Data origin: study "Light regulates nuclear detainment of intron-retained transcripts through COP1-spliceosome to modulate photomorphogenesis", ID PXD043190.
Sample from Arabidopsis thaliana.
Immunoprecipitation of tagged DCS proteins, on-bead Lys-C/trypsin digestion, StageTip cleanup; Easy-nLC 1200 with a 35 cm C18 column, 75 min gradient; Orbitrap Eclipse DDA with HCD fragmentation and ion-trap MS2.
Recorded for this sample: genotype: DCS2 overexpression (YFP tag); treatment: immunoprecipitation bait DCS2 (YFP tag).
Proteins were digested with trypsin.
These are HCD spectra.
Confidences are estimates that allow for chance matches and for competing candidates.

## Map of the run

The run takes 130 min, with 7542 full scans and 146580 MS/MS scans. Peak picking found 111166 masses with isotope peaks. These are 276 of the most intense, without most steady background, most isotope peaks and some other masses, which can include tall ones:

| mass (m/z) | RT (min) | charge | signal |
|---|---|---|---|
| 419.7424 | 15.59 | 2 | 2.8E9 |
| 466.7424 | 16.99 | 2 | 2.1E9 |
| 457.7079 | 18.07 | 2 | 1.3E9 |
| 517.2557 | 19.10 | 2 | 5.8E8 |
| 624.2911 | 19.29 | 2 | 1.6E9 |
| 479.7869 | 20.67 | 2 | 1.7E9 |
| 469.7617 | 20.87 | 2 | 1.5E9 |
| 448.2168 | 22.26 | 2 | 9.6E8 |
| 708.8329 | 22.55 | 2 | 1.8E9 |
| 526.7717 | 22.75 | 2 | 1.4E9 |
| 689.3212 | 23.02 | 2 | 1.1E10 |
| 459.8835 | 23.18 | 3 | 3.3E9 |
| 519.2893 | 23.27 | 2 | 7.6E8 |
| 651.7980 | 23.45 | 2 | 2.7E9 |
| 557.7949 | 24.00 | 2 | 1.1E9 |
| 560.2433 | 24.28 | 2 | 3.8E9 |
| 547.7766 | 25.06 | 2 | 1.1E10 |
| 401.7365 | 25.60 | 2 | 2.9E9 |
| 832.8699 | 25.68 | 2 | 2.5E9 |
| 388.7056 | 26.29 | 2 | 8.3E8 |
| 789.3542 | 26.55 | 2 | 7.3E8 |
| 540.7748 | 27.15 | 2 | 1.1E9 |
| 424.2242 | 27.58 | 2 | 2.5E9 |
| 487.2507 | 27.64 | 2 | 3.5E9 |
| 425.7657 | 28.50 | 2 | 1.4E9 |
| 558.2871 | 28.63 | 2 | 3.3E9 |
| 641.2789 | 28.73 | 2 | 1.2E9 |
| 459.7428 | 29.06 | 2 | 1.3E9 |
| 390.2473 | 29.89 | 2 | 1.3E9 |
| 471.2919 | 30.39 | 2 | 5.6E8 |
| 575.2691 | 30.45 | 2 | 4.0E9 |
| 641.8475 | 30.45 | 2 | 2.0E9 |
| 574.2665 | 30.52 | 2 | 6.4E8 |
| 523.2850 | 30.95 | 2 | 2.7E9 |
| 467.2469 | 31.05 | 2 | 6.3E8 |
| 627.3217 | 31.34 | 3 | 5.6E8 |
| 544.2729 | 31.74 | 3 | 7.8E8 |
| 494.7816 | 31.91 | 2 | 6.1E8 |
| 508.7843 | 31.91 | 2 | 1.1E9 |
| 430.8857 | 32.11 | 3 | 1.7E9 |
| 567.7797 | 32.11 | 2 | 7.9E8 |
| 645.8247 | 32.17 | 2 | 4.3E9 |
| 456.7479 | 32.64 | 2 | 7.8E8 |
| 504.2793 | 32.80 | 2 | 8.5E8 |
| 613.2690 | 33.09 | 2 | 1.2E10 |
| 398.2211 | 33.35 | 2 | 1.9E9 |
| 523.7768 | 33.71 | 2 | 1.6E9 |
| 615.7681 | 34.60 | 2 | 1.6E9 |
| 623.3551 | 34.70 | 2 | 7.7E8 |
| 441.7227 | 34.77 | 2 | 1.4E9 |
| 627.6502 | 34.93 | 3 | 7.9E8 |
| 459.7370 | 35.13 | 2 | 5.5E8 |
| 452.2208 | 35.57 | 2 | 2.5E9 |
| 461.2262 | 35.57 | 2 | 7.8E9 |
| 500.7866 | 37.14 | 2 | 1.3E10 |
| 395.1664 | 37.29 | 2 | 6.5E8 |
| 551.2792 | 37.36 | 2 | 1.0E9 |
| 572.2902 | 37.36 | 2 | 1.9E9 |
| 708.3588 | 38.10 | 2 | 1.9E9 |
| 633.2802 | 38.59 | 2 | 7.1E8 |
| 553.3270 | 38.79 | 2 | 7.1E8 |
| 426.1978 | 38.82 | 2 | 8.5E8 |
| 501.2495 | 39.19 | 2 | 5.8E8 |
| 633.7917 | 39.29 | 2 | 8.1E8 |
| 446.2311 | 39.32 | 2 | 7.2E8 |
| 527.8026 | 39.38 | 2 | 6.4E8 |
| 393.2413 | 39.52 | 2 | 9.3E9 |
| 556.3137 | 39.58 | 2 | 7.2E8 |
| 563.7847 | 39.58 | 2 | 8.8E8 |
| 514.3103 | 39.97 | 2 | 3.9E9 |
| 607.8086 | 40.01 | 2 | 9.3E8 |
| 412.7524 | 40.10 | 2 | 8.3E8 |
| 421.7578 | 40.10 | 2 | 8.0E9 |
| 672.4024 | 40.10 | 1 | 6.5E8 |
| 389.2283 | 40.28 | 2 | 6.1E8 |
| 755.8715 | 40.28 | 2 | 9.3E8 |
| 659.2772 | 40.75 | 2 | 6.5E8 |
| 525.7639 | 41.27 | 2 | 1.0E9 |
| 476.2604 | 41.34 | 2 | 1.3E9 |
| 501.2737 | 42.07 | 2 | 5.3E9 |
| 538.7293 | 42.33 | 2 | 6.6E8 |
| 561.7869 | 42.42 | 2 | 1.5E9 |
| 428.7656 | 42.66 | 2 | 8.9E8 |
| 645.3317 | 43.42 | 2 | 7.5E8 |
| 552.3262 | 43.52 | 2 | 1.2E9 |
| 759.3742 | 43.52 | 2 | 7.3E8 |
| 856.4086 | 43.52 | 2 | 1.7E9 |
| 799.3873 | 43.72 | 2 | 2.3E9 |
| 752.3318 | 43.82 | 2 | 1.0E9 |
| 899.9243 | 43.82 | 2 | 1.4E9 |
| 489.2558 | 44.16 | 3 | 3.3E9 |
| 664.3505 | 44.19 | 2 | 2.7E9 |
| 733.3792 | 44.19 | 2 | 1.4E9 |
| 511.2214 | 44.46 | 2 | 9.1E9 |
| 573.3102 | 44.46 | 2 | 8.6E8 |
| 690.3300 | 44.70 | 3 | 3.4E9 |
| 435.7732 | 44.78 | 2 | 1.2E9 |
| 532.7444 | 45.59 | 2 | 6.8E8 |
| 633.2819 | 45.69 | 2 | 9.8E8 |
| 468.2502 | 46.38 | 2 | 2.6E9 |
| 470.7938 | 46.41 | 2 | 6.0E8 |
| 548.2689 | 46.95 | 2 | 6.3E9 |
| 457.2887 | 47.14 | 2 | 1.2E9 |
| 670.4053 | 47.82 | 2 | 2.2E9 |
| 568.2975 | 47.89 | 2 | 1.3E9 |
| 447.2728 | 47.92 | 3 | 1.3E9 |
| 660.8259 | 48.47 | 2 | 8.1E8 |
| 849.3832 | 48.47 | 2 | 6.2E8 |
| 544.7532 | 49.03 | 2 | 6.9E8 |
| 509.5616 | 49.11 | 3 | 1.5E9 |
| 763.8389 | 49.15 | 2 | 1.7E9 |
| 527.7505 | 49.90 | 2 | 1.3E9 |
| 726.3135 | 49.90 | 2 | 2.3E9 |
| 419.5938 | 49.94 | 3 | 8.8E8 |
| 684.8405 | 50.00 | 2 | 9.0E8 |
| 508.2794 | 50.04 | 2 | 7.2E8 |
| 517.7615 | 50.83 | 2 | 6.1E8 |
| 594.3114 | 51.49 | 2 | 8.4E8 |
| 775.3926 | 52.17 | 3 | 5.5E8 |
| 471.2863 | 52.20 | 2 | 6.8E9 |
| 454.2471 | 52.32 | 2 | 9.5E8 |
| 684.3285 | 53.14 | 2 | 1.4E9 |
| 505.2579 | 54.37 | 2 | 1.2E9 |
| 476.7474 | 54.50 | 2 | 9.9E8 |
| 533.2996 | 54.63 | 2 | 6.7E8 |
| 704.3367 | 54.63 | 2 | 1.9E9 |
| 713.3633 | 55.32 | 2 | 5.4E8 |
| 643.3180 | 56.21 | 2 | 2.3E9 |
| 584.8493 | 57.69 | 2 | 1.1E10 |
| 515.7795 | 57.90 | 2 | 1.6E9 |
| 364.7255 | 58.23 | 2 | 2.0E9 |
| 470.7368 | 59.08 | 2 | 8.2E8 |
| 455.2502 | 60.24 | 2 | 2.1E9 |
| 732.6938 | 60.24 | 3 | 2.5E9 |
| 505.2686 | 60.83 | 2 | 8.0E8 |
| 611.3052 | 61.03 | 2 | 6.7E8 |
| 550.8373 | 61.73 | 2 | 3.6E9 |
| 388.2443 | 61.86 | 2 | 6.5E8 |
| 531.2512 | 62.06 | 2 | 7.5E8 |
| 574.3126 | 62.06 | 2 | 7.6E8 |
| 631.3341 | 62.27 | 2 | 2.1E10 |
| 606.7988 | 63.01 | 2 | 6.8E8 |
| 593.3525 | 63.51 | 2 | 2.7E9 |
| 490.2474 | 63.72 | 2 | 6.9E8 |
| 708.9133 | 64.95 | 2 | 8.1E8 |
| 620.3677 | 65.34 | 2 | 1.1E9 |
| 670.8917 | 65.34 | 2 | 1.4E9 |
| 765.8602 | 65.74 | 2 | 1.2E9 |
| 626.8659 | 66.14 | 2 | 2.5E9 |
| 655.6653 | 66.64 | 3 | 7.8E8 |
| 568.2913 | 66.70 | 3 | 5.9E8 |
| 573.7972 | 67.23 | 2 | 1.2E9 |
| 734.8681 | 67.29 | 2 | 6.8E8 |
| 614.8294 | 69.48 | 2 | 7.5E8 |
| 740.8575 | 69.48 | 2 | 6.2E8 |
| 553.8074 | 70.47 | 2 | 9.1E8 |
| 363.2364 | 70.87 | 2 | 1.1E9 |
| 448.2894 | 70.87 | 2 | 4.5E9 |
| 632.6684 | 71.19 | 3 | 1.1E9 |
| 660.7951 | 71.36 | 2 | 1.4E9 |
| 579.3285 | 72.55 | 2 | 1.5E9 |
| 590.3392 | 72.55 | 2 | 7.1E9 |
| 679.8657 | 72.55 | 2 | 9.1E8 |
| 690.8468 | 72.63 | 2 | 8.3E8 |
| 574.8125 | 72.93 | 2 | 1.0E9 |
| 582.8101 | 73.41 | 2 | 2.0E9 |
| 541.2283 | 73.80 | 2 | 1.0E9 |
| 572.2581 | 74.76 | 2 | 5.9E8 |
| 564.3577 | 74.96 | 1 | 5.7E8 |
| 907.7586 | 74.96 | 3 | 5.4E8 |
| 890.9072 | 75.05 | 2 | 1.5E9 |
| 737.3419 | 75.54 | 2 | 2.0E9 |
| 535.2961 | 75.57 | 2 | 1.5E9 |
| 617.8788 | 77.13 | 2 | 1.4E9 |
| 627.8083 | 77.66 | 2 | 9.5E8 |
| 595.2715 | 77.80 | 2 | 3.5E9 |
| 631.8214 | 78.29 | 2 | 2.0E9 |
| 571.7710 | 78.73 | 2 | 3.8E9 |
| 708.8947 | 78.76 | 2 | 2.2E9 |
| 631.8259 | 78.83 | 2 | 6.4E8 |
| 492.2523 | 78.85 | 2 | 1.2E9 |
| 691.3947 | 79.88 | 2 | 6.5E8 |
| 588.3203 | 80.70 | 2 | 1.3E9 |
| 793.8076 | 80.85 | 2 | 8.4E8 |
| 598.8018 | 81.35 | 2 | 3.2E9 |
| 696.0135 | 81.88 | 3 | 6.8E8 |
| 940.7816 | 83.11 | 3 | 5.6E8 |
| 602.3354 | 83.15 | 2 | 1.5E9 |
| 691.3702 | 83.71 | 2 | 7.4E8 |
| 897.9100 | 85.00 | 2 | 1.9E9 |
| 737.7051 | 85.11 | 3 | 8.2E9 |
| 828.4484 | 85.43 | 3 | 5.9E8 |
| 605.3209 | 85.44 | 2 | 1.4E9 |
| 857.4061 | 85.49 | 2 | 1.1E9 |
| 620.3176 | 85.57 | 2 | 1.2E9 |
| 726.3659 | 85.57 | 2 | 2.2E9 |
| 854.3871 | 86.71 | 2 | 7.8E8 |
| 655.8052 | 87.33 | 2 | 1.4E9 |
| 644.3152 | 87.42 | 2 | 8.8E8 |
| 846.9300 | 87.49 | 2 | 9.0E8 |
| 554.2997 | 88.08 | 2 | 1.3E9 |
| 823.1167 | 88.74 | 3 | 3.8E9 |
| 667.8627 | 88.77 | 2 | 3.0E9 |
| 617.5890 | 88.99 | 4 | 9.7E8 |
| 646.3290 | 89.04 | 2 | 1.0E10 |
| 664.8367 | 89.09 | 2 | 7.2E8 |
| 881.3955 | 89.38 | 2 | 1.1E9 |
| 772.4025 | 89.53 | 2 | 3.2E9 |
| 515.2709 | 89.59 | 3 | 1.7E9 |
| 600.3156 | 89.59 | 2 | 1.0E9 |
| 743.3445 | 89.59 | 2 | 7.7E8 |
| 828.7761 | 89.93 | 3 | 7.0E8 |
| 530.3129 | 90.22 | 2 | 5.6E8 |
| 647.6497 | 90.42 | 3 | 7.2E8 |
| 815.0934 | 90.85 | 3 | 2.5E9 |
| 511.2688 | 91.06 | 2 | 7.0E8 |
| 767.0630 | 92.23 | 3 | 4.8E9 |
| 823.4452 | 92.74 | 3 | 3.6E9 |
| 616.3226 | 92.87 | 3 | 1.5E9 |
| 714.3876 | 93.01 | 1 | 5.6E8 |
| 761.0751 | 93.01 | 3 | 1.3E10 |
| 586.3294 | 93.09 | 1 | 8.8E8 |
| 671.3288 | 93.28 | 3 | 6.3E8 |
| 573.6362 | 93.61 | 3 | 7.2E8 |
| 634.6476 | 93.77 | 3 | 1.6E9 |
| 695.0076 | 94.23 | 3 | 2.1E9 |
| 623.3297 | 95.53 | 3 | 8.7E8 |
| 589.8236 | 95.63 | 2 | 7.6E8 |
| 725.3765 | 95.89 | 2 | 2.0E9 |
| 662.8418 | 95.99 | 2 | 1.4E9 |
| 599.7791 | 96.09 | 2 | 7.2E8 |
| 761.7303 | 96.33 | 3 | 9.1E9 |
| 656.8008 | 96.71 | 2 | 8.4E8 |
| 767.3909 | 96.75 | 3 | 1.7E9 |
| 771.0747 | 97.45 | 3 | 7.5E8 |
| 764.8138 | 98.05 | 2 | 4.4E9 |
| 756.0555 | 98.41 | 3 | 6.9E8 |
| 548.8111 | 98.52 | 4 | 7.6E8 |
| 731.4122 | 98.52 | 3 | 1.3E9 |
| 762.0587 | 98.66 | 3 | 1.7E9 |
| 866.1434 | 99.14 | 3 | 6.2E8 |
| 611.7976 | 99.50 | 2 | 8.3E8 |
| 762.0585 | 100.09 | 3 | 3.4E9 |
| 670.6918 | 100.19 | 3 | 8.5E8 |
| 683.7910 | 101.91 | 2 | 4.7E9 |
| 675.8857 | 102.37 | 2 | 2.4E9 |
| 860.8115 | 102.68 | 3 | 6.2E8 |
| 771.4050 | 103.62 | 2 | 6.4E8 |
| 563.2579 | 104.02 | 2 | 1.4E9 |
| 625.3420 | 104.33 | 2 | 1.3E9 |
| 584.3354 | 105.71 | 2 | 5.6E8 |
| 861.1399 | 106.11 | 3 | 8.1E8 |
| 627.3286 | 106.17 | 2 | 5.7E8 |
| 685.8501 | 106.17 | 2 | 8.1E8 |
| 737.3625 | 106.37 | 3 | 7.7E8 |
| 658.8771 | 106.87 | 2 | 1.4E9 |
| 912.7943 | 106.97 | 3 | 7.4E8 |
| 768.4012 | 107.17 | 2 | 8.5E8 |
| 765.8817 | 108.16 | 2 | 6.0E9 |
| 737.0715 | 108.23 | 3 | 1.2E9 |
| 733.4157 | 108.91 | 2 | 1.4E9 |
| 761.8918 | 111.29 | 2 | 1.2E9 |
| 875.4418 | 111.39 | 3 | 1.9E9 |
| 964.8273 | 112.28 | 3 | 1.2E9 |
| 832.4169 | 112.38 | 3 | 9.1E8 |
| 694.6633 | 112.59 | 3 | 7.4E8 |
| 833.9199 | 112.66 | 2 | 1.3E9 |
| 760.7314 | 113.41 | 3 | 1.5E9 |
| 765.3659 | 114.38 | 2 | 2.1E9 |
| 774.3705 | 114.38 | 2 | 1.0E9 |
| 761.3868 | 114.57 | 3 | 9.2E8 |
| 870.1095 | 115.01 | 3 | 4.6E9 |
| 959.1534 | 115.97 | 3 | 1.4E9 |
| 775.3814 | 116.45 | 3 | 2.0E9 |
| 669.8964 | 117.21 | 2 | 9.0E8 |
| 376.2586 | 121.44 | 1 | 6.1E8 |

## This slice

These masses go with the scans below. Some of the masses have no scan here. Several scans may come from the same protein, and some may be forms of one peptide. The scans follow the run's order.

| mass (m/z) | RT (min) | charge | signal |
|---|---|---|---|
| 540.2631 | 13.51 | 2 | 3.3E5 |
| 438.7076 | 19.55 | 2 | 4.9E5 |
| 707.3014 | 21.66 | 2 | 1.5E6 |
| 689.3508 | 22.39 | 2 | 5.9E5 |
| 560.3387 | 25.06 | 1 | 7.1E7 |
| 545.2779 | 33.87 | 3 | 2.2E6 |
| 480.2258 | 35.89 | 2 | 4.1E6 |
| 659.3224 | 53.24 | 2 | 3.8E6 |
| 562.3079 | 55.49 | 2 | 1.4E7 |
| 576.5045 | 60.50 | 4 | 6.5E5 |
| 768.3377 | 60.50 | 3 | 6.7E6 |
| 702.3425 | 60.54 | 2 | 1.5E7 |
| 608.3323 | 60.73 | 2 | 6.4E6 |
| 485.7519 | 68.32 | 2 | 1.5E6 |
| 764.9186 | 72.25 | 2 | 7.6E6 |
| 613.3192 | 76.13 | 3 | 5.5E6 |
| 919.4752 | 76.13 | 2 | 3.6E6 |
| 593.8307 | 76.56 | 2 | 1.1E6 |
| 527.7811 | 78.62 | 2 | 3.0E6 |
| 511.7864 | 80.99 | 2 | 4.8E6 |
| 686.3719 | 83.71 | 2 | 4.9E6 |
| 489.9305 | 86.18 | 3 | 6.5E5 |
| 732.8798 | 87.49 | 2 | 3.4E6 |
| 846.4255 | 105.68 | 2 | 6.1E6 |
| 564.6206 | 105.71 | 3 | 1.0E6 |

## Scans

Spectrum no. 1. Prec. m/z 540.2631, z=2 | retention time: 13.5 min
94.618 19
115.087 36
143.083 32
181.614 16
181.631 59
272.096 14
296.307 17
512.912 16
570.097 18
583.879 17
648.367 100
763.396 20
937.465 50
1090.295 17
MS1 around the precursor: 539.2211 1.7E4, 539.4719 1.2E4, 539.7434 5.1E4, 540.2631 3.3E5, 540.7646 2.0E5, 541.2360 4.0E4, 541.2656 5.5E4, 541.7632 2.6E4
Assigned peaks: 648.367 is y6; 763.396 is y7 +D; 937.465 is y9 +SS; 143.083 is b2 +AA; 115.087 is a2
Sequence: AASSDPTTTTK
How sure: 0.65

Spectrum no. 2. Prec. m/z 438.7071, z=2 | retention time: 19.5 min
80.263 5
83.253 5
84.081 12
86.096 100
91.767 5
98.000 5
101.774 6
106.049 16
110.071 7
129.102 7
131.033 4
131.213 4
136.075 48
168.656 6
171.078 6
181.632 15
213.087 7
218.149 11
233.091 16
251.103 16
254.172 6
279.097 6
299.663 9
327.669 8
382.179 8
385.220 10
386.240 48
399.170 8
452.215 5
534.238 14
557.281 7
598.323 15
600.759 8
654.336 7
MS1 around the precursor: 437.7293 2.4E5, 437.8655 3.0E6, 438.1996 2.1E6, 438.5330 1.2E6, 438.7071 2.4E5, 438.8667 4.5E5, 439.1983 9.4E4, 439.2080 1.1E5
Assigned peaks: 218.149 is y2 +AK; 386.240 is y4 +PA; 598.323 is y6 +PD; 299.663 is y6++; 279.097 is b2 +YD; 129.102 is y1-H2O; 251.103 is a2; 452.215 is internal PDPAA; 84.081 is immonium K-NH3; 136.075 is immonium Y
Sequence: YDPDPAAK
How sure: 0.85

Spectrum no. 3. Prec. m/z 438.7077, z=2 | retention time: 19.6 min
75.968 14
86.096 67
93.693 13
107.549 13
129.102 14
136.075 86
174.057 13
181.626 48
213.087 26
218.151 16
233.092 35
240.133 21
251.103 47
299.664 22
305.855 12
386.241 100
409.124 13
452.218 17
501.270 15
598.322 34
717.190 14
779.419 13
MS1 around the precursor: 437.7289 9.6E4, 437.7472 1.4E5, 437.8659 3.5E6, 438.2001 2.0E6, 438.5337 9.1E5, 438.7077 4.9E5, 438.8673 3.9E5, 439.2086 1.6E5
Same precursor as scan 2 and at about the same time. Shared peaks include that scan's y2, y4, y6 and y6++.
Assigned peaks: 218.151 is y2 +AK; 386.241 is y4 +PA; 501.270 is y5 +D; 598.322 is y6 +P; 299.664 is y6++; 129.102 is y1-H2O; 251.103 is a2; 213.087 is internal DP; 240.133 is internal PAA; 452.218 is internal PDPAA; 136.075 is immonium Y
Sequence: YDPDPAAK
How sure: 0.98

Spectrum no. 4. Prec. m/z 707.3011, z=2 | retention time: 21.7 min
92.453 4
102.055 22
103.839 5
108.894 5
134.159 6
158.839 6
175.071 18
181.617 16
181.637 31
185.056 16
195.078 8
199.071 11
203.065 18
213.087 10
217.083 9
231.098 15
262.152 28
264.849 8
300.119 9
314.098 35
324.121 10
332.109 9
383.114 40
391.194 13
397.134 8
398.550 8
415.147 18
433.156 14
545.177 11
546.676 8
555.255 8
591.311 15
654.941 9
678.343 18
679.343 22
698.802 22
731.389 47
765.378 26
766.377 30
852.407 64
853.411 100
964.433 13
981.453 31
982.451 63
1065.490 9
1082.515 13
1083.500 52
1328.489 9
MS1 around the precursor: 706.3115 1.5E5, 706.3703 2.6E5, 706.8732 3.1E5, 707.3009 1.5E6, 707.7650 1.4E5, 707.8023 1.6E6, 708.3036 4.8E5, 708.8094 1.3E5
Assigned peaks: 262.152 is y2 +SR; 391.194 is y3 +E; 591.311 is y5 +SL; 678.343 is y6 +S; 765.378 is y7 +S; 852.407 is y8 +S; 981.453 is y9 +E; 203.065 is b2 +DS; 332.109 is b3 +E; 433.156 is b4 +T; 964.433 is y9-NH3; 185.056 is b2-H2O; 314.098 is b3-H2O; 415.147 is b4-H2O; 175.071 is a2; 102.055 is immonium E
Sequence: DSETESSSSLESR
How sure: 0.99

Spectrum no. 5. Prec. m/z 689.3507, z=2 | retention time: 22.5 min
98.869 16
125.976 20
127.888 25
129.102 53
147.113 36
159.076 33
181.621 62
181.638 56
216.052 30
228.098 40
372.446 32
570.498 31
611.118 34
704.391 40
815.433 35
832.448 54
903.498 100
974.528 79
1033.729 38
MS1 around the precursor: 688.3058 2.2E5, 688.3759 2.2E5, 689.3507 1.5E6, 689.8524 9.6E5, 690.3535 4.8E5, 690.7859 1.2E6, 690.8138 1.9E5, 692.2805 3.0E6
Assigned peaks: 147.113 is y1 +K; 704.391 is y7; 832.448 is y8 +Q; 903.498 is y9 +A; 974.528 is y10 +A; 159.076 is b2 +AS; 129.102 is y1-H2O; 815.433 is y8-NH3; 228.098 is b3-H2O
Sequence: ASSSAAAQNASATIK
How sure: 0.90

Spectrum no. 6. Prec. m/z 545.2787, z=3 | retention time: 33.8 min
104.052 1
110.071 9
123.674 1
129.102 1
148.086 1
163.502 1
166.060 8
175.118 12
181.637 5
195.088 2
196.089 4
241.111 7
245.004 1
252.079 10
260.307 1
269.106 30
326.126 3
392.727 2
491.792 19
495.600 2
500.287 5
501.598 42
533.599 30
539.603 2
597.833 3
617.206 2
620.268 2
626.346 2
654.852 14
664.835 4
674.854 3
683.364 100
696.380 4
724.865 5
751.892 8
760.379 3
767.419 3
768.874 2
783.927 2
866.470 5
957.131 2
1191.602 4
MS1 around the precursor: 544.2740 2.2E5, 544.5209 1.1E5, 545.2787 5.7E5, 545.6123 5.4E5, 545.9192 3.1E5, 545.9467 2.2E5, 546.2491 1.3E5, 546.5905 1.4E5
Assigned peaks: 175.118 is y1 +R; 500.287 is y4 +PLD; 392.727 is y7++ +AGR; 491.792 is y9++ +VV; 597.833 is y11++ +PD; 626.346 is y12++ +G; 654.852 is y13++ +G; 683.364 is y14++ +G; 751.892 is y15++ +H; 501.598 is y15+++; 269.106 is b2 +MH; 326.126 is b3 +G; 696.380 is y6-NH3; 767.419 is y7-NH3; 866.470 is y8-NH3; 674.854 is y14-NH3++; 241.111 is a2; 539.603 is precursor-NH3+++; 195.088 is internal HG; 104.052 is immonium M; 110.071 is immonium H
Sequence: MHGGGPDVVAGRPLDR
How sure: 0.99

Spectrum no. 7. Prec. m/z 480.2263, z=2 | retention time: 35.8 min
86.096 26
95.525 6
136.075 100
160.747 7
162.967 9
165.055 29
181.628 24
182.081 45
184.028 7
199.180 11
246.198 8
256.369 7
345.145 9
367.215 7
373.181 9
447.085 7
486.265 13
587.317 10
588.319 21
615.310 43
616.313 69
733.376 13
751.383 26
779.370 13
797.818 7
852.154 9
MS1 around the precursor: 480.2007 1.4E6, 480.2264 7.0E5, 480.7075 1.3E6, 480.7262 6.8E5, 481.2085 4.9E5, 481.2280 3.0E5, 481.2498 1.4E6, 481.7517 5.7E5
Assigned peaks: 182.081 is y1 +Y; 345.145 is y2 +Y; 373.181 is b3 +RSE; 486.265 is b4 +I; 615.310 is b5 +E; 587.317 is a5; 86.096 is immonium L/I; 136.075 is immonium Y
Sequence: RSEIEYY
How sure: 0.95

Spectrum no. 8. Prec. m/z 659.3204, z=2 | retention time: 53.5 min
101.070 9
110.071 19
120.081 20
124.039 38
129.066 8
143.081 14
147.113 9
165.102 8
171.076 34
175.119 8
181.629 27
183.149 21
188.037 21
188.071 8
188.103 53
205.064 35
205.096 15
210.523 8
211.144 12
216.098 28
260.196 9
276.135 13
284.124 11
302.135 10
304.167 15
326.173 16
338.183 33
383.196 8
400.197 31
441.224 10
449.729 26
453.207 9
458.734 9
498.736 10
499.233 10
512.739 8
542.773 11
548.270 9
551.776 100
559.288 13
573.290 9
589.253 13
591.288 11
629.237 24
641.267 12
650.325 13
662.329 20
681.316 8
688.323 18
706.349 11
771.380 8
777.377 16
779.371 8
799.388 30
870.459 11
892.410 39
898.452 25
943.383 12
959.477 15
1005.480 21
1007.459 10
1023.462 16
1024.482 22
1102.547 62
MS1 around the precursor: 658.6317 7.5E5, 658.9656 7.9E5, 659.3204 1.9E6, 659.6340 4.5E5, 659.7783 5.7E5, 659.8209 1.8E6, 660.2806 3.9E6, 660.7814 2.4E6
Assigned peaks: 205.096 is y1 +W; 304.167 is y2 +V; 441.224 is y3 +H; 706.349 is y6 +GHA; 777.377 is y7 +A; 892.410 is y8 +D; 1005.480 is y9 +L; 1102.547 is y10 +P; 551.776 is y10++; 216.098 is b2 +NT; 542.773 is y10-H2O++; 498.736 is b10-H2O++; 499.233 is b10-NH3++; 548.270 is b11-H2O++; 188.103 is a2; 650.325 is precursor-H2O++; 326.173 is internal PLD; 591.288 is internal PLDAGH; 110.071 is immonium H
Sequence: NTPLDAGHAHVW
How sure: 0.99

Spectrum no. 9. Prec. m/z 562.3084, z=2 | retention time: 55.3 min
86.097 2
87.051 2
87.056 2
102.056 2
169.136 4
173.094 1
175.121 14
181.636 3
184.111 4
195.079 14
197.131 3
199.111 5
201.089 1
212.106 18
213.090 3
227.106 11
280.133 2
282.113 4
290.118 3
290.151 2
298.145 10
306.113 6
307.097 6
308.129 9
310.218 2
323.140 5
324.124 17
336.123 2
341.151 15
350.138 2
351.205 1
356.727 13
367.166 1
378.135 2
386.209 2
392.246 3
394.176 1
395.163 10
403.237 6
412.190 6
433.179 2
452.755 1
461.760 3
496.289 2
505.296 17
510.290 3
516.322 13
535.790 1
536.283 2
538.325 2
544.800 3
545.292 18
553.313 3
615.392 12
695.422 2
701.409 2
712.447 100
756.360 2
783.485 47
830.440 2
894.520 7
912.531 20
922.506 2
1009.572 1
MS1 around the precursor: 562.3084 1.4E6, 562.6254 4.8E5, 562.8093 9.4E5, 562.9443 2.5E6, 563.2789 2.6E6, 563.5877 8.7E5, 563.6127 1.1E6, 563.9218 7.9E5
Assigned peaks: 175.121 is y1 +R; 290.151 is y2 +D; 403.237 is y3 +L; 516.322 is y4 +L; 615.392 is y5 +V; 712.447 is y6 +P; 356.727 is y6++; 783.485 is y7 +A; 392.246 is y7++; 912.531 is y8 +E; 505.296 is y9++ +P; 212.106 is b2 +NP; 341.151 is b3 +E; 412.190 is b4 +A; 386.209 is y3-NH3; 695.422 is y6-NH3; 894.520 is y8-H2O; 496.289 is y9-H2O++; 195.079 is b2-NH3; 323.140 is b3-H2O; 324.124 is b3-NH3; 394.176 is b4-H2O; 395.163 is b4-NH3; 87.056 is a1; 184.111 is a2; 553.313 is precursor-H2O++; 169.136 is internal PV-CO; 173.094 is internal EA-CO; 197.131 is internal PV; 199.111 is internal PE-CO; 201.089 is internal EA; 227.106 is internal PE; 280.133 is internal PEA-H2O; 298.145 is internal PEA; 310.218 is internal PVL; 86.097 is immonium L/I; 102.056 is immonium E
Sequence: NPEAPVLLDR
How sure: 0.99

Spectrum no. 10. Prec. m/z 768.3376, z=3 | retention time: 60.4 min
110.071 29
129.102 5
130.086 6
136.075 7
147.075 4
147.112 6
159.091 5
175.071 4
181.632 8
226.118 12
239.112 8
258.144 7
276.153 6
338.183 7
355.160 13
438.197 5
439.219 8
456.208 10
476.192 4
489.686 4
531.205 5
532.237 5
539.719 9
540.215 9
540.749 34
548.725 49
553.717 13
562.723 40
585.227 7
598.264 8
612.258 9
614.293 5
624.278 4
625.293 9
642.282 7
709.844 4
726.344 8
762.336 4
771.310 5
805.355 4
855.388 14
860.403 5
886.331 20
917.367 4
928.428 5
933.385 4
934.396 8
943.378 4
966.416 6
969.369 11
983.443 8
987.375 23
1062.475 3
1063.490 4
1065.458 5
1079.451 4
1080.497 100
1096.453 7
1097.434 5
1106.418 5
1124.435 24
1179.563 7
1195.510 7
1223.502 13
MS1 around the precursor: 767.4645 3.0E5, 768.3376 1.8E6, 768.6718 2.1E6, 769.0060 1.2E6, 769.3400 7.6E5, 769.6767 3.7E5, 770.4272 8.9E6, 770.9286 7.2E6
Assigned peaks: 147.112 is y1 +K; 276.153 is y2 +E; 439.219 is y3 +Y; 625.293 is y4 +W; 726.344 is y5 +T; 855.388 is y6 +E; 983.443 is y7 +Q; 1080.497 is y8 +P; 540.749 is y8++; 1179.563 is y9 +V; 928.428 is y14++; 175.071 is b2 +SS; 585.227 is b6; 771.310 is b7 +W; 886.331 is b8 +D; 987.375 is b9 +T; 1124.435 is b10 +H; 562.723 is b10++; 1223.502 is b11 +V; 612.258 is b11++; 129.102 is y1-H2O; 130.086 is y1-NH3; 258.144 is y2-H2O; 355.160 is y5-NH3++; 966.416 is y7-NH3; 1062.475 is y8-H2O; 1063.490 is y8-NH3; 532.237 is y8-NH3++; 969.369 is b9-H2O; 1106.418 is b10-H2O; 553.717 is b10-H2O++; 147.075 is a2; 1195.510 is a11; 762.336 is precursor-H2O+++; 226.118 is internal PQ; 239.112 is internal TH; 338.183 is internal THV; 456.208 is internal PQET; 540.215 is internal HWDT; 642.282 is internal PQETW; 110.071 is immonium H; 136.075 is immonium Y; 159.091 is immonium W
Sequence: SSSGEHWDTHVPQETWYEK
How sure: 0.99

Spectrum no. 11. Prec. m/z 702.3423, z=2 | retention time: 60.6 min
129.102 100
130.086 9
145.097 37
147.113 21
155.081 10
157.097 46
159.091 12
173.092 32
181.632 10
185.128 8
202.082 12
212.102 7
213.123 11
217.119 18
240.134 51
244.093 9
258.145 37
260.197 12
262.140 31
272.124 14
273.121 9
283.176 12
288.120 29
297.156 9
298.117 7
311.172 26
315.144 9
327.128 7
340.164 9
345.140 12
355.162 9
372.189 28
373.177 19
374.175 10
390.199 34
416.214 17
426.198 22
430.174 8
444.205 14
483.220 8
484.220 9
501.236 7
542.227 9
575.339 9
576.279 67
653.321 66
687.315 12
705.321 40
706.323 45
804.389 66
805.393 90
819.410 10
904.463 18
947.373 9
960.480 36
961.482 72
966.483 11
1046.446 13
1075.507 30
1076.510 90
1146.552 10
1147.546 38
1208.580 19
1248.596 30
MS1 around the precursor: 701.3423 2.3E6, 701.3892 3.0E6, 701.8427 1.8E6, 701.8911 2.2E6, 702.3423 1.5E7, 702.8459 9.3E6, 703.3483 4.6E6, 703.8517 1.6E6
Assigned peaks: 147.113 is y1 +K; 262.140 is y2 +D; 390.199 is y3 +Q; 576.279 is y4 +W; 705.321 is y5 +E; 804.389 is y6 +V; 960.480 is y8 +GV; 1075.507 is y9 +D; 1146.552 is y10 +A; 157.097 is b2 +GV; 258.145 is b3 +T; 444.205 is b5 +AD; 501.236 is b6 +G; 130.086 is y1-NH3; 372.189 is y3-H2O; 687.315 is y5-H2O; 240.134 is b3-H2O; 311.172 is b4-H2O; 426.198 is b5-H2O; 483.220 is b6-H2O; 129.102 is a2; 416.214 is a5; 145.097 is internal TA-CO; 155.081 is internal TA-H2O; 173.092 is internal TA; 244.093 is internal QD; 272.124 is internal DGV; 288.120 is internal TAD; 315.144 is internal WQ; 345.140 is internal TADG; 430.174 is internal WQD; 159.091 is immonium W
Sequence: GVTADGVVEWQDK
How sure: 0.99
Probably mixed in: VPGGQFEDSEVLK [z=2] - 260.197 is y2; 575.339 is y5; 819.410 is y7; 966.483 is y8; 1046.446 is b10; 1208.580 is y11

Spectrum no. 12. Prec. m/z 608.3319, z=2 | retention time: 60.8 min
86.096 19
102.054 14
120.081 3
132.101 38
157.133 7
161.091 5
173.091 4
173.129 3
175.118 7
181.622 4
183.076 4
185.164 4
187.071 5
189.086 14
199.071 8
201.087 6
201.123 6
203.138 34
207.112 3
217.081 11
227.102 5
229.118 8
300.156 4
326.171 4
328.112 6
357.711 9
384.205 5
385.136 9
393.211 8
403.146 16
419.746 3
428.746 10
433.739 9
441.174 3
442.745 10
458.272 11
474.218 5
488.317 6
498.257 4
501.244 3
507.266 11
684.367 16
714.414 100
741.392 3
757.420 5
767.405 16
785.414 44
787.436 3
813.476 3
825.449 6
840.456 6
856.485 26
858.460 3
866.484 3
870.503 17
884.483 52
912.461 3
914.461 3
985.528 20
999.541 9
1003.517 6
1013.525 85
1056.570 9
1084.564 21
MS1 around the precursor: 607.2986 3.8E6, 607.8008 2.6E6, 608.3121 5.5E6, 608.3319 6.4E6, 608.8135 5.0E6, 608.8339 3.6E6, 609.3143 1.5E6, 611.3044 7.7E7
Assigned peaks: 132.101 is y1 +L; 203.138 is y2 +A; 189.086 is b2 +TS; 458.272 is b4 +LR; 684.367 is b6 +PE; 785.414 is b7 +T; 393.211 is b7++; 884.483 is b8 +V; 442.745 is b8++; 1013.525 is b9 +E; 507.266 is b9++; 1084.564 is b10 +A; 767.405 is b7-H2O; 384.205 is b7-H2O++; 433.739 is b8-H2O++; 498.257 is b9-H2O++; 161.091 is a2; 757.420 is a7; 856.485 is a8; 985.528 is a9; 1056.570 is a10; 173.091 is internal EA-CO; 173.129 is internal SL-CO; 183.076 is internal EA-H2O; 201.087 is internal EA; 201.123 is internal SL; 227.102 is internal PE; 229.118 is internal VE; 300.156 is internal VEA; 86.096 is immonium L/I; 102.054 is immonium E
Sequence: TSLRPETVEAL
How sure: 0.99

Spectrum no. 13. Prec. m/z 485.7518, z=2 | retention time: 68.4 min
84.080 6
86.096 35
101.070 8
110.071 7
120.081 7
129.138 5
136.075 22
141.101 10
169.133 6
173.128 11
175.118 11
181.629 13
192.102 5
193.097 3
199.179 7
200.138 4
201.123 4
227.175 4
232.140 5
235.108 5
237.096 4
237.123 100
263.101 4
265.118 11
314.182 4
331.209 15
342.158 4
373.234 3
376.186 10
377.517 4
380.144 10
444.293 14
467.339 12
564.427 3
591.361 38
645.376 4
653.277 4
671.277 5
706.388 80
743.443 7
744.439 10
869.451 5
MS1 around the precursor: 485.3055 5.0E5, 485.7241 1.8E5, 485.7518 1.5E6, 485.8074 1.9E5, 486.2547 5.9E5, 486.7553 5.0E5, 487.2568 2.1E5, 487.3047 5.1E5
Assigned peaks: 175.118 is y1 +R; 232.140 is y2 +G; 331.209 is y3 +V; 444.293 is y4 +L; 591.361 is y5 +F; 706.388 is y6 +D; 869.451 is y7 +Y; 265.118 is b2 +TY; 380.144 is b3 +D; 314.182 is y3-NH3; 237.123 is a2; 235.108 is internal DF-CO; 263.101 is internal DF; 376.186 is internal DFL; 86.096 is immonium L/I; 120.081 is immonium F; 136.075 is immonium Y
Sequence: TYDFLVGR
How sure: 0.99

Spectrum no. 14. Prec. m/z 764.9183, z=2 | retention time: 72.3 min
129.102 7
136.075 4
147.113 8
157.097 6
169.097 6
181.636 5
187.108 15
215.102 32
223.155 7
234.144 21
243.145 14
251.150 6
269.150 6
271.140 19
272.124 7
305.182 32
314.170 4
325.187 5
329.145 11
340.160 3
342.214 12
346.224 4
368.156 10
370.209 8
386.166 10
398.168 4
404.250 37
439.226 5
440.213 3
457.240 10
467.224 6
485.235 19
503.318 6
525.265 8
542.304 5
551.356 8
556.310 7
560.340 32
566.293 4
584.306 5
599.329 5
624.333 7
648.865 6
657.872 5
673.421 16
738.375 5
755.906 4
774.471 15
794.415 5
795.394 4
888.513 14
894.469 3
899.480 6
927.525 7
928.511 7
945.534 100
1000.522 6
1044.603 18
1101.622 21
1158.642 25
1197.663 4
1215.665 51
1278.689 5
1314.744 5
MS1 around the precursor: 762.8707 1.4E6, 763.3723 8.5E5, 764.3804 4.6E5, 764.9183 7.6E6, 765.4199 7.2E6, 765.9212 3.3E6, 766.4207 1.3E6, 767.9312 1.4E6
Assigned peaks: 147.113 is y1 +K; 234.144 is y2 +S; 305.182 is y3 +A; 404.250 is y4 +V; 503.318 is y5 +V; 560.340 is y6 +G; 673.421 is y7 +L; 774.471 is y8 +T; 888.513 is y9 +N; 945.534 is y10 +G; 1044.603 is y11 +V; 1101.622 is y12 +G; 1158.642 is y13 +G; 1215.665 is y14 +G; 1314.744 is y15 +V; 657.872 is y15++; 215.102 is b2 +VD; 314.170 is b3 +V; 485.235 is b6 +GGG; 584.306 is b7 +V; 129.102 is y1-H2O; 927.525 is y10-H2O; 928.511 is y10-NH3; 1197.663 is y14-H2O; 599.329 is y14-H2O++; 648.865 is y15-H2O++; 467.224 is b6-H2O; 566.293 is b7-H2O; 187.108 is a2; 457.240 is a6; 556.310 is a7; 755.906 is precursor-H2O++; 157.097 is internal VG; 271.140 is internal VGN; 272.124 is internal DVG; 329.145 is internal DVGG
Sequence: VDVGGGVGNTLGVVASK
How sure: 0.99

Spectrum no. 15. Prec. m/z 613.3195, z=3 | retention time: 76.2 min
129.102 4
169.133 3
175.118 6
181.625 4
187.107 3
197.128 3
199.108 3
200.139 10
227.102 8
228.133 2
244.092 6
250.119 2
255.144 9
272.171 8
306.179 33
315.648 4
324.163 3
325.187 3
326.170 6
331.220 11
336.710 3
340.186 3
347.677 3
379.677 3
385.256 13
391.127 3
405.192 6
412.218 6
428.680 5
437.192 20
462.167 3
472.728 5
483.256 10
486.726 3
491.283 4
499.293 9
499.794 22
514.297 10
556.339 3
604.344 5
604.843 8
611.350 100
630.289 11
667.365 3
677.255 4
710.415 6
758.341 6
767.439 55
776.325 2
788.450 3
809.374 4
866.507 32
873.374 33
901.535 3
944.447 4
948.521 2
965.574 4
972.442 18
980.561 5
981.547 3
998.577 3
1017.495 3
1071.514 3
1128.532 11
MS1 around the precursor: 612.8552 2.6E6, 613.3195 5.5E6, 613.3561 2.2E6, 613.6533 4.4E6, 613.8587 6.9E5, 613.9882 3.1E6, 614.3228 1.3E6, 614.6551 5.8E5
Assigned peaks: 175.118 is y1 +R; 272.171 is y2 +P; 385.256 is y3 +I; 514.297 is y4 +E; 611.350 is y5 +P; 306.179 is y5++; 710.415 is y6 +V; 767.439 is y7 +G; 866.507 is y8 +V; 965.574 is y9 +V; 197.128 is b2 +PV; 412.218 is b4 +SQ; 483.256 is b5 +A; 630.289 is b6 +M(+15.99); 758.341 is b7 +Q; 873.374 is b8 +D; 972.442 is b9 +V; 1071.514 is b10 +V; 1128.532 is b11 +G; 255.144 is y2-NH3; 809.374 is b8-CH4SO; 169.133 is a2; 944.447 is a9; 187.107 is internal VS; 199.108 is internal PE-CO; 227.102 is internal PE; 244.092 is internal QD; 326.170 is internal VPE; 340.186 is internal PEI; 391.127 is internal M(+15.99)QD; 462.167 is internal AM(+15.99)QD
Sequence: PVSQAM(+15.99)QDVVGVPEIPR
How sure: 0.99

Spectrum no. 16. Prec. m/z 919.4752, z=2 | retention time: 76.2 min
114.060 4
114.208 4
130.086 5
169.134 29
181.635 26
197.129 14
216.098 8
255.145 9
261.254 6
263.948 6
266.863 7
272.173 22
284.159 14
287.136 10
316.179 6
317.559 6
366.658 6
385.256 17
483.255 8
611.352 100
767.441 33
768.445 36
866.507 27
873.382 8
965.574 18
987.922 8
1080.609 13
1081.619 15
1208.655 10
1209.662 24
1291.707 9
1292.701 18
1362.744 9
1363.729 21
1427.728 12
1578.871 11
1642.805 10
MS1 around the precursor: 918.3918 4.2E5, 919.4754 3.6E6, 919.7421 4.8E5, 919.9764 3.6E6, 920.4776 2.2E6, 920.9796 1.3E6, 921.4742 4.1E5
The same neutral mass as scan 15, in a different charge state and at about the same time. The peaks in common include scan 15's b5, b8, y2, y3, y5, y7, y8 and y9.
Assigned peaks: 272.173 is y2 +PR; 385.256 is y3 +I; 611.352 is y5 +PE; 767.441 is y7 +GV; 866.507 is y8 +V; 965.574 is y9 +V; 1080.609 is y10 +D; 1208.655 is y11 +Q; 197.129 is b2 +PV; 284.159 is b3 +S; 483.255 is b5 +QA; 873.382 is b8 +M(+15.99)QD; 255.145 is y2-NH3; 1291.707 is y12-CH4SO; 1362.744 is y13-CH4SO; 169.134 is a2; 216.098 is internal SQ; 287.136 is internal SQA; 1081.619 is y10 isotope
Sequence: PVSQAM(+15.99)QDVVGVPEIPR
How sure: 0.99

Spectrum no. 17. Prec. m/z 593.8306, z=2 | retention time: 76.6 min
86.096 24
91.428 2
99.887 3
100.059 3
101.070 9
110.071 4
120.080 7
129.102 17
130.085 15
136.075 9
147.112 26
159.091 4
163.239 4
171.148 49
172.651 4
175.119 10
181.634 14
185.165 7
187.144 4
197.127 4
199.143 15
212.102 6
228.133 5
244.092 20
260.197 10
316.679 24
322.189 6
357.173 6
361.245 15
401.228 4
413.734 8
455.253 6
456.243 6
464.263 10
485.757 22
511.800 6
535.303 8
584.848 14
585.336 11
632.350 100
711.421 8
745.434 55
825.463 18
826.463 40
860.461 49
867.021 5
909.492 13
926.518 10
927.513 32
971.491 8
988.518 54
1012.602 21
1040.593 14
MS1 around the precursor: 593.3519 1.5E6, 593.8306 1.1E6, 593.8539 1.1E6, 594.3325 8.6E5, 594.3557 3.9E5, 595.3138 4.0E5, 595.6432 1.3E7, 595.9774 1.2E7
Assigned peaks: 175.119 is y1 +R; 322.189 is y2 +F; 535.303 is y4 +NV; 632.350 is y5 +P; 316.679 is y5++; 745.434 is y6 +L; 860.461 is y7 +D; 988.518 is y8 +Q; 199.143 is b2 +VV; 971.491 is y8-NH3; 485.757 is y8-H2O++; 171.148 is a2; 212.102 is internal PN; 228.133 is internal VQ; 244.092 is internal QD; 357.173 is internal QDL; 456.243 is internal VQDL; 86.096 is immonium L/I; 101.070 is immonium Q; 120.080 is immonium F
Sequence: VVQDLPNVFR
How sure: 0.99

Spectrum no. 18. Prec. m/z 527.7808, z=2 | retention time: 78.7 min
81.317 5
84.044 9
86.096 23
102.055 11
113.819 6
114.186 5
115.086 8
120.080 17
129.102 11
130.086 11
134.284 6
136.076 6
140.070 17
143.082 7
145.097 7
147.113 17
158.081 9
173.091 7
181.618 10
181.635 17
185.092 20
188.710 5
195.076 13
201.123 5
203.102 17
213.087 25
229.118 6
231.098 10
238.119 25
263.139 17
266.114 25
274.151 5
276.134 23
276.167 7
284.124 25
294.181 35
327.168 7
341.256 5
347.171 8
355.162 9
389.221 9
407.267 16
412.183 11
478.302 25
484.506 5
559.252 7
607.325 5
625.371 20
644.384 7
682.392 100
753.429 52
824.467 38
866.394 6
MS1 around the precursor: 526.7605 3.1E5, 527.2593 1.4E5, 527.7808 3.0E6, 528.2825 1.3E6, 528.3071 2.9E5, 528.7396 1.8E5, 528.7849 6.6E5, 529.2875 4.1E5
Assigned peaks: 147.113 is y1 +K; 294.181 is y2 +F; 407.267 is y3 +L; 478.302 is y4 +A; 625.371 is y5 +F; 682.392 is y6 +G; 753.429 is y7 +A; 824.467 is y8 +A; 231.098 is b2 +ET; 129.102 is y1-H2O; 130.086 is y1-NH3; 213.087 is b2-H2O; 284.124 is b3-H2O; 355.162 is b4-H2O; 412.183 is b5-H2O; 559.252 is b6-H2O; 102.055 is a1; 203.102 is a2; 115.086 is internal AA-CO; 143.082 is internal AA; 145.097 is internal TA-CO; 173.091 is internal TA; 276.134 is internal AGF; 347.171 is internal AAGF; 389.221 is internal GFAL; 84.044 is immonium E-H2O; 86.096 is immonium L/I; 120.080 is immonium F
Sequence: ETAAGFALFK
How sure: 0.99

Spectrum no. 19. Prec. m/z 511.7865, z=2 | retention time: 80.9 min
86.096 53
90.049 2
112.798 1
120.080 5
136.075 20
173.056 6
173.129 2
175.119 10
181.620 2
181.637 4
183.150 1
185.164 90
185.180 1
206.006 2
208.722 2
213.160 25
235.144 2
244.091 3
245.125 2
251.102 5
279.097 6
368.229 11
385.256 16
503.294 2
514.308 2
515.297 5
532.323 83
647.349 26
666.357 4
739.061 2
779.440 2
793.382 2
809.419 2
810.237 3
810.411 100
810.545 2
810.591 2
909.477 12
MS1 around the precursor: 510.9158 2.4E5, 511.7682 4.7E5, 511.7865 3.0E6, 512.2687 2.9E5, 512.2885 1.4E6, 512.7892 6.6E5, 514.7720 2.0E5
Assigned peaks: 175.119 is y1 +R; 385.256 is y3 +PI; 532.323 is y4 +F; 647.349 is y5 +D; 810.411 is y6 +Y; 909.477 is y7 +V; 213.160 is b2 +LV; 368.229 is y3-NH3; 515.297 is y4-NH3; 793.382 is y6-NH3; 185.164 is a2; 251.102 is internal YD-CO; 279.097 is internal YD; 86.096 is immonium L/I; 120.080 is immonium F; 136.075 is immonium Y
Sequence: LVYDFPIR
How sure: 0.99

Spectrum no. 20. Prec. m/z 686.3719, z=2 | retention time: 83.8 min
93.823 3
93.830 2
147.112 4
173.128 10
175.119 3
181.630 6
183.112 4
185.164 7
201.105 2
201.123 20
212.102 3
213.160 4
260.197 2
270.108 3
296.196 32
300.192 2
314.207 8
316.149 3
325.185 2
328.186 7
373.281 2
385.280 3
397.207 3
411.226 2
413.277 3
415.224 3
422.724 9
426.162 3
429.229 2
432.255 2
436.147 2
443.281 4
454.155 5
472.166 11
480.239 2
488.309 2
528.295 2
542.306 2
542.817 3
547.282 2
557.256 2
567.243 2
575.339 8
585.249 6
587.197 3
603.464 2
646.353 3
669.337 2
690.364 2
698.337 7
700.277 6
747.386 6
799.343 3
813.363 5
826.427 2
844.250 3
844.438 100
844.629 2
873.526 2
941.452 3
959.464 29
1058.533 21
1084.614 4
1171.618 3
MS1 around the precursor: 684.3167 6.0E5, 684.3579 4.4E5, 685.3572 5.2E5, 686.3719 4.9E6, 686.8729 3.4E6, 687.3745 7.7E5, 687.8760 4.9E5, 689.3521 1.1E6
Assigned peaks: 147.112 is y1 +K; 260.197 is y2 +I; 373.281 is y3 +I; 488.309 is y4 +D; 575.339 is y5 +S; 690.364 is y6 +D; 747.386 is y7 +G; 844.438 is y8 +P; 422.724 is y8++; 959.464 is y9 +D; 480.239 is y9++; 1058.533 is y10 +V; 1171.618 is y11 +I; 201.123 is b2 +LS; 314.207 is b3 +I; 413.277 is b4 +V; 826.427 is y8-H2O; 941.452 is y9-H2O; 183.112 is b2-H2O; 296.196 is b3-H2O; 173.128 is a2; 385.280 is a4; 185.164 is internal IV-CO; 213.160 is internal IV; 270.108 is internal DPG; 300.192 is internal SIV; 316.149 is internal SDI; 328.186 is internal IVD; 472.166 is internal PGDSD; 585.249 is internal PGDSDI
Sequence: LSIVDPGDSDIIK
How sure: 0.99

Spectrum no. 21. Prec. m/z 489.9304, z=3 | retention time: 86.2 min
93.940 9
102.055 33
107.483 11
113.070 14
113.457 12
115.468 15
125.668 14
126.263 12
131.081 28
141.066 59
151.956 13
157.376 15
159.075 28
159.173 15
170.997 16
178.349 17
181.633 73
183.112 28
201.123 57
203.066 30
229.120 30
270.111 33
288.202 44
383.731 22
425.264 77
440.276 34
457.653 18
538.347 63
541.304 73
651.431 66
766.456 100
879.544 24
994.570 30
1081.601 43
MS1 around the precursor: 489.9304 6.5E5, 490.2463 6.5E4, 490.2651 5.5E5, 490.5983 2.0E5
Assigned peaks: 288.202 is y2 +IR; 425.264 is y3 +H; 538.347 is y4 +L; 651.431 is y5 +L; 766.456 is y6 +D; 383.731 is y6++; 879.544 is y7 +L; 440.276 is y7++; 994.570 is y8 +D; 1081.601 is y9 +S; 541.304 is y9++; 159.075 is b2 +GT; 141.066 is b2-H2O; 270.111 is b3-H2O; 131.081 is a2; 201.123 is internal EV-CO; 203.066 is internal SD; 229.120 is internal EV; 102.055 is immonium E
Sequence: GTEVSDLDLLHIR
How sure: 0.99

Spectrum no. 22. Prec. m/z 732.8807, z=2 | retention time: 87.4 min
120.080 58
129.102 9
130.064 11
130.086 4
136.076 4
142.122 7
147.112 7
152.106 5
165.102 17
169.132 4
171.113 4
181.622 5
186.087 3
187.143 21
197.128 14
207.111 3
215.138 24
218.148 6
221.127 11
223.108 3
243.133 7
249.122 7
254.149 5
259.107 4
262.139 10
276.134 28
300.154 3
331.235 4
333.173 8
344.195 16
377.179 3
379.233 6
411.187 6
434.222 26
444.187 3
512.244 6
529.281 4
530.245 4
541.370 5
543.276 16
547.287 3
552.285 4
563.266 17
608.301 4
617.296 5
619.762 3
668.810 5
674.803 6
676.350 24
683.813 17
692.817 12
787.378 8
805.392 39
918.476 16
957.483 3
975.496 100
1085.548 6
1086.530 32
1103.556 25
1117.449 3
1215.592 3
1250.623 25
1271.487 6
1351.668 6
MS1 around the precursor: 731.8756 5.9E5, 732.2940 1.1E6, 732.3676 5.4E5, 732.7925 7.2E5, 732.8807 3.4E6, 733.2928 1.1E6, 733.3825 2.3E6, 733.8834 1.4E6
Assigned peaks: 147.112 is y1 +K; 262.139 is y2 +D; 333.173 is y3 +A; 434.222 is y4 +T; 563.266 is y5 +E; 676.350 is y6 +L; 805.392 is y7 +E; 918.476 is y8 +I; 975.496 is y9 +G; 1103.556 is y10 +Q; 552.285 is y10++; 1250.623 is y11 +F; 1351.668 is y12 +T; 215.138 is b2 +LT; 547.287 is b5 +FQG; 129.102 is y1-H2O; 130.086 is y1-NH3; 787.378 is y7-H2O; 957.483 is y9-H2O; 1085.548 is y10-H2O; 1086.530 is y10-NH3; 543.276 is y10-H2O++; 617.296 is y11-NH3++; 197.128 is b2-H2O; 344.195 is b3-H2O; 529.281 is b5-H2O; 187.143 is a2; 171.113 is internal GI; 186.087 is internal QG; 221.127 is internal TF-CO; 243.133 is internal IE; 249.122 is internal TF; 276.134 is internal FQ; 300.154 is internal GIE; 377.179 is internal TFQ; 120.080 is immonium F
Sequence: LTFQGIELETADK
How sure: 0.99

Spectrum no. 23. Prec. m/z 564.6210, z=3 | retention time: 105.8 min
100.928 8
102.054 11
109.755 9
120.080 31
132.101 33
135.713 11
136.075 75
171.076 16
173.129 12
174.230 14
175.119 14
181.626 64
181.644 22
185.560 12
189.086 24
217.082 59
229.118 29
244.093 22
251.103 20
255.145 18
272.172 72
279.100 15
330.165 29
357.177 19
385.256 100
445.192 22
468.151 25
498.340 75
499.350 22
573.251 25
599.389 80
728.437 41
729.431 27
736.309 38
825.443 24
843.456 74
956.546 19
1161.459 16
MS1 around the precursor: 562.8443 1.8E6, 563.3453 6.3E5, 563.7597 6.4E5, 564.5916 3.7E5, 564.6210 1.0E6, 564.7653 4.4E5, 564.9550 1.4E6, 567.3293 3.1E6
Assigned peaks: 175.119 is y1 +R; 272.172 is y2 +P; 385.256 is y3 +L; 498.340 is y4 +L; 599.389 is y5 +T; 728.437 is y6 +E; 843.456 is y7 +D; 956.546 is y8 +L; 217.082 is b2 +SE; 330.165 is b3 +L; 445.192 is b4 +D; 573.251 is b5 +Q; 736.309 is b6 +Y; 255.145 is y2-NH3; 825.443 is y7-H2O; 189.086 is a2; 229.118 is internal LD; 244.093 is internal DQ; 357.177 is internal LDQ; 102.054 is immonium E; 136.075 is immonium Y
Sequence: SELDQYLDETLLPR
How sure: 0.99

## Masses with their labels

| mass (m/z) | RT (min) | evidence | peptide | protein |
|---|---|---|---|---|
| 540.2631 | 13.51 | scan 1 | AASSDPTTTTK (uncertain) | hypothetical protein (A0A178UX40), if the peptide is right |
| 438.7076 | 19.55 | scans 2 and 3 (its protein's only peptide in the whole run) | YDPDPAAK | At2g24330 (rests on one peptide) |
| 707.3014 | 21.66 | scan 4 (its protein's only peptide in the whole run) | DSETESSSSLESR | TON1A (rests on one peptide) |
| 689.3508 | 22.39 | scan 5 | ASSSAAAQNASATIK | HAT |
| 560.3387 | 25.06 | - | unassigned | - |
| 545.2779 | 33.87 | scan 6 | MHGGGPDVVAGRPLDR | THFS |
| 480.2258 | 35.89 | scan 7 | RSEIEYY | RPL30A (or a close relative) |
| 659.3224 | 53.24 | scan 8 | NTPLDAGHAHVW | LESV |
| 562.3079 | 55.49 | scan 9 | NPEAPVLLDR | IGMT4 (or a close relative) |
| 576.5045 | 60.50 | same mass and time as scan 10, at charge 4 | SSSGEHWDTHVPQETWYEK | LESV |
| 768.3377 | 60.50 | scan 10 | SSSGEHWDTHVPQETWYEK | LESV |
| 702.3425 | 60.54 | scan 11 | GVTADGVVEWQDK | LESV |
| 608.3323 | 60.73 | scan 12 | TSLRPETVEAL | HAT |
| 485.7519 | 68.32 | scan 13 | TYDFLVGR | ABC1K1 |
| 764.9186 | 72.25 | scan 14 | VDVGGGVGNTLGVVASK | IGMT4 |
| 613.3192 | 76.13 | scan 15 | PVSQAM(+15.99)QDVVGVPEIPR | hypothetical protein (A0A178UX40) |
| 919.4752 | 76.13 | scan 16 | PVSQAM(+15.99)QDVVGVPEIPR | hypothetical protein (A0A178UX40) |
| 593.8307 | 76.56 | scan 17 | VVQDLPNVFR | ABC1K1 |
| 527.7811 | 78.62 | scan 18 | ETAAGFALFK | NOP5-2 |
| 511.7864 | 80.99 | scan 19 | LVYDFPIR | ABC1K1 |
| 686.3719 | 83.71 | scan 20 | LSIVDPGDSDIIK | RPL30A (or a close relative) |
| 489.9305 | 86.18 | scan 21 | GTEVSDLDLLHIR | NOP5-2 (or a close relative) |
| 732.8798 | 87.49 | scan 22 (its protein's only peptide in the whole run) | LTFQGIELETADK | TGD5 (rests on one peptide) |
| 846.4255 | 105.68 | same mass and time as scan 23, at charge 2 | SELDQYLDETLLPR | HAT |
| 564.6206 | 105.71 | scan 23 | SELDQYLDETLLPR | HAT |

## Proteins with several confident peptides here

- Scans 5, 12 and 23: 3 peptides of Zinc finger BED domain-containing protein DAYSLEEPER (HAT, Q9M2N5). These scans cover residues 591-604, 657-667 and 679-693 of its 696 residues.
- Scans 7 and 20: 2 peptides of Large ribosomal subunit protein eL30z (RPL30A, Q9C8F7). These scans cover residues 57-63 and 94-106 of its 112 residues. Each could also come from a close relative.
- Scans 8, 10 and 11: 3 peptides of Protein LIKE EARLY STARVATION, chloroplastic (LESV, Q5EAH9). These scans cover residues 341-353, 440-451 and 534-552 of its 578 residues.
- Scans 9 and 14: 2 peptides of Indole glucosinolate O-methyltransferase 4 (IGMT4, Q9LPU8). These scans cover residues 80-89 and 214-230 of its 373 residues. 1 of the peptides could also come from a close relative.
- Scans 13, 17 and 19: 3 peptides of Protein ACTIVITY OF BC1 COMPLEX KINASE 1, chloroplastic (ABC1K1, Q8RWG1). These scans cover residues 151-158, 498-505 and 659-668 of its 682 residues.
- Scans 18 and 21: 2 peptides of Probable nucleolar protein 5-2 (NOP5-2, Q9MAB3). These scans cover residues 7-16 and 242-254 of its 533 residues. 1 of the peptides could also come from a close relative.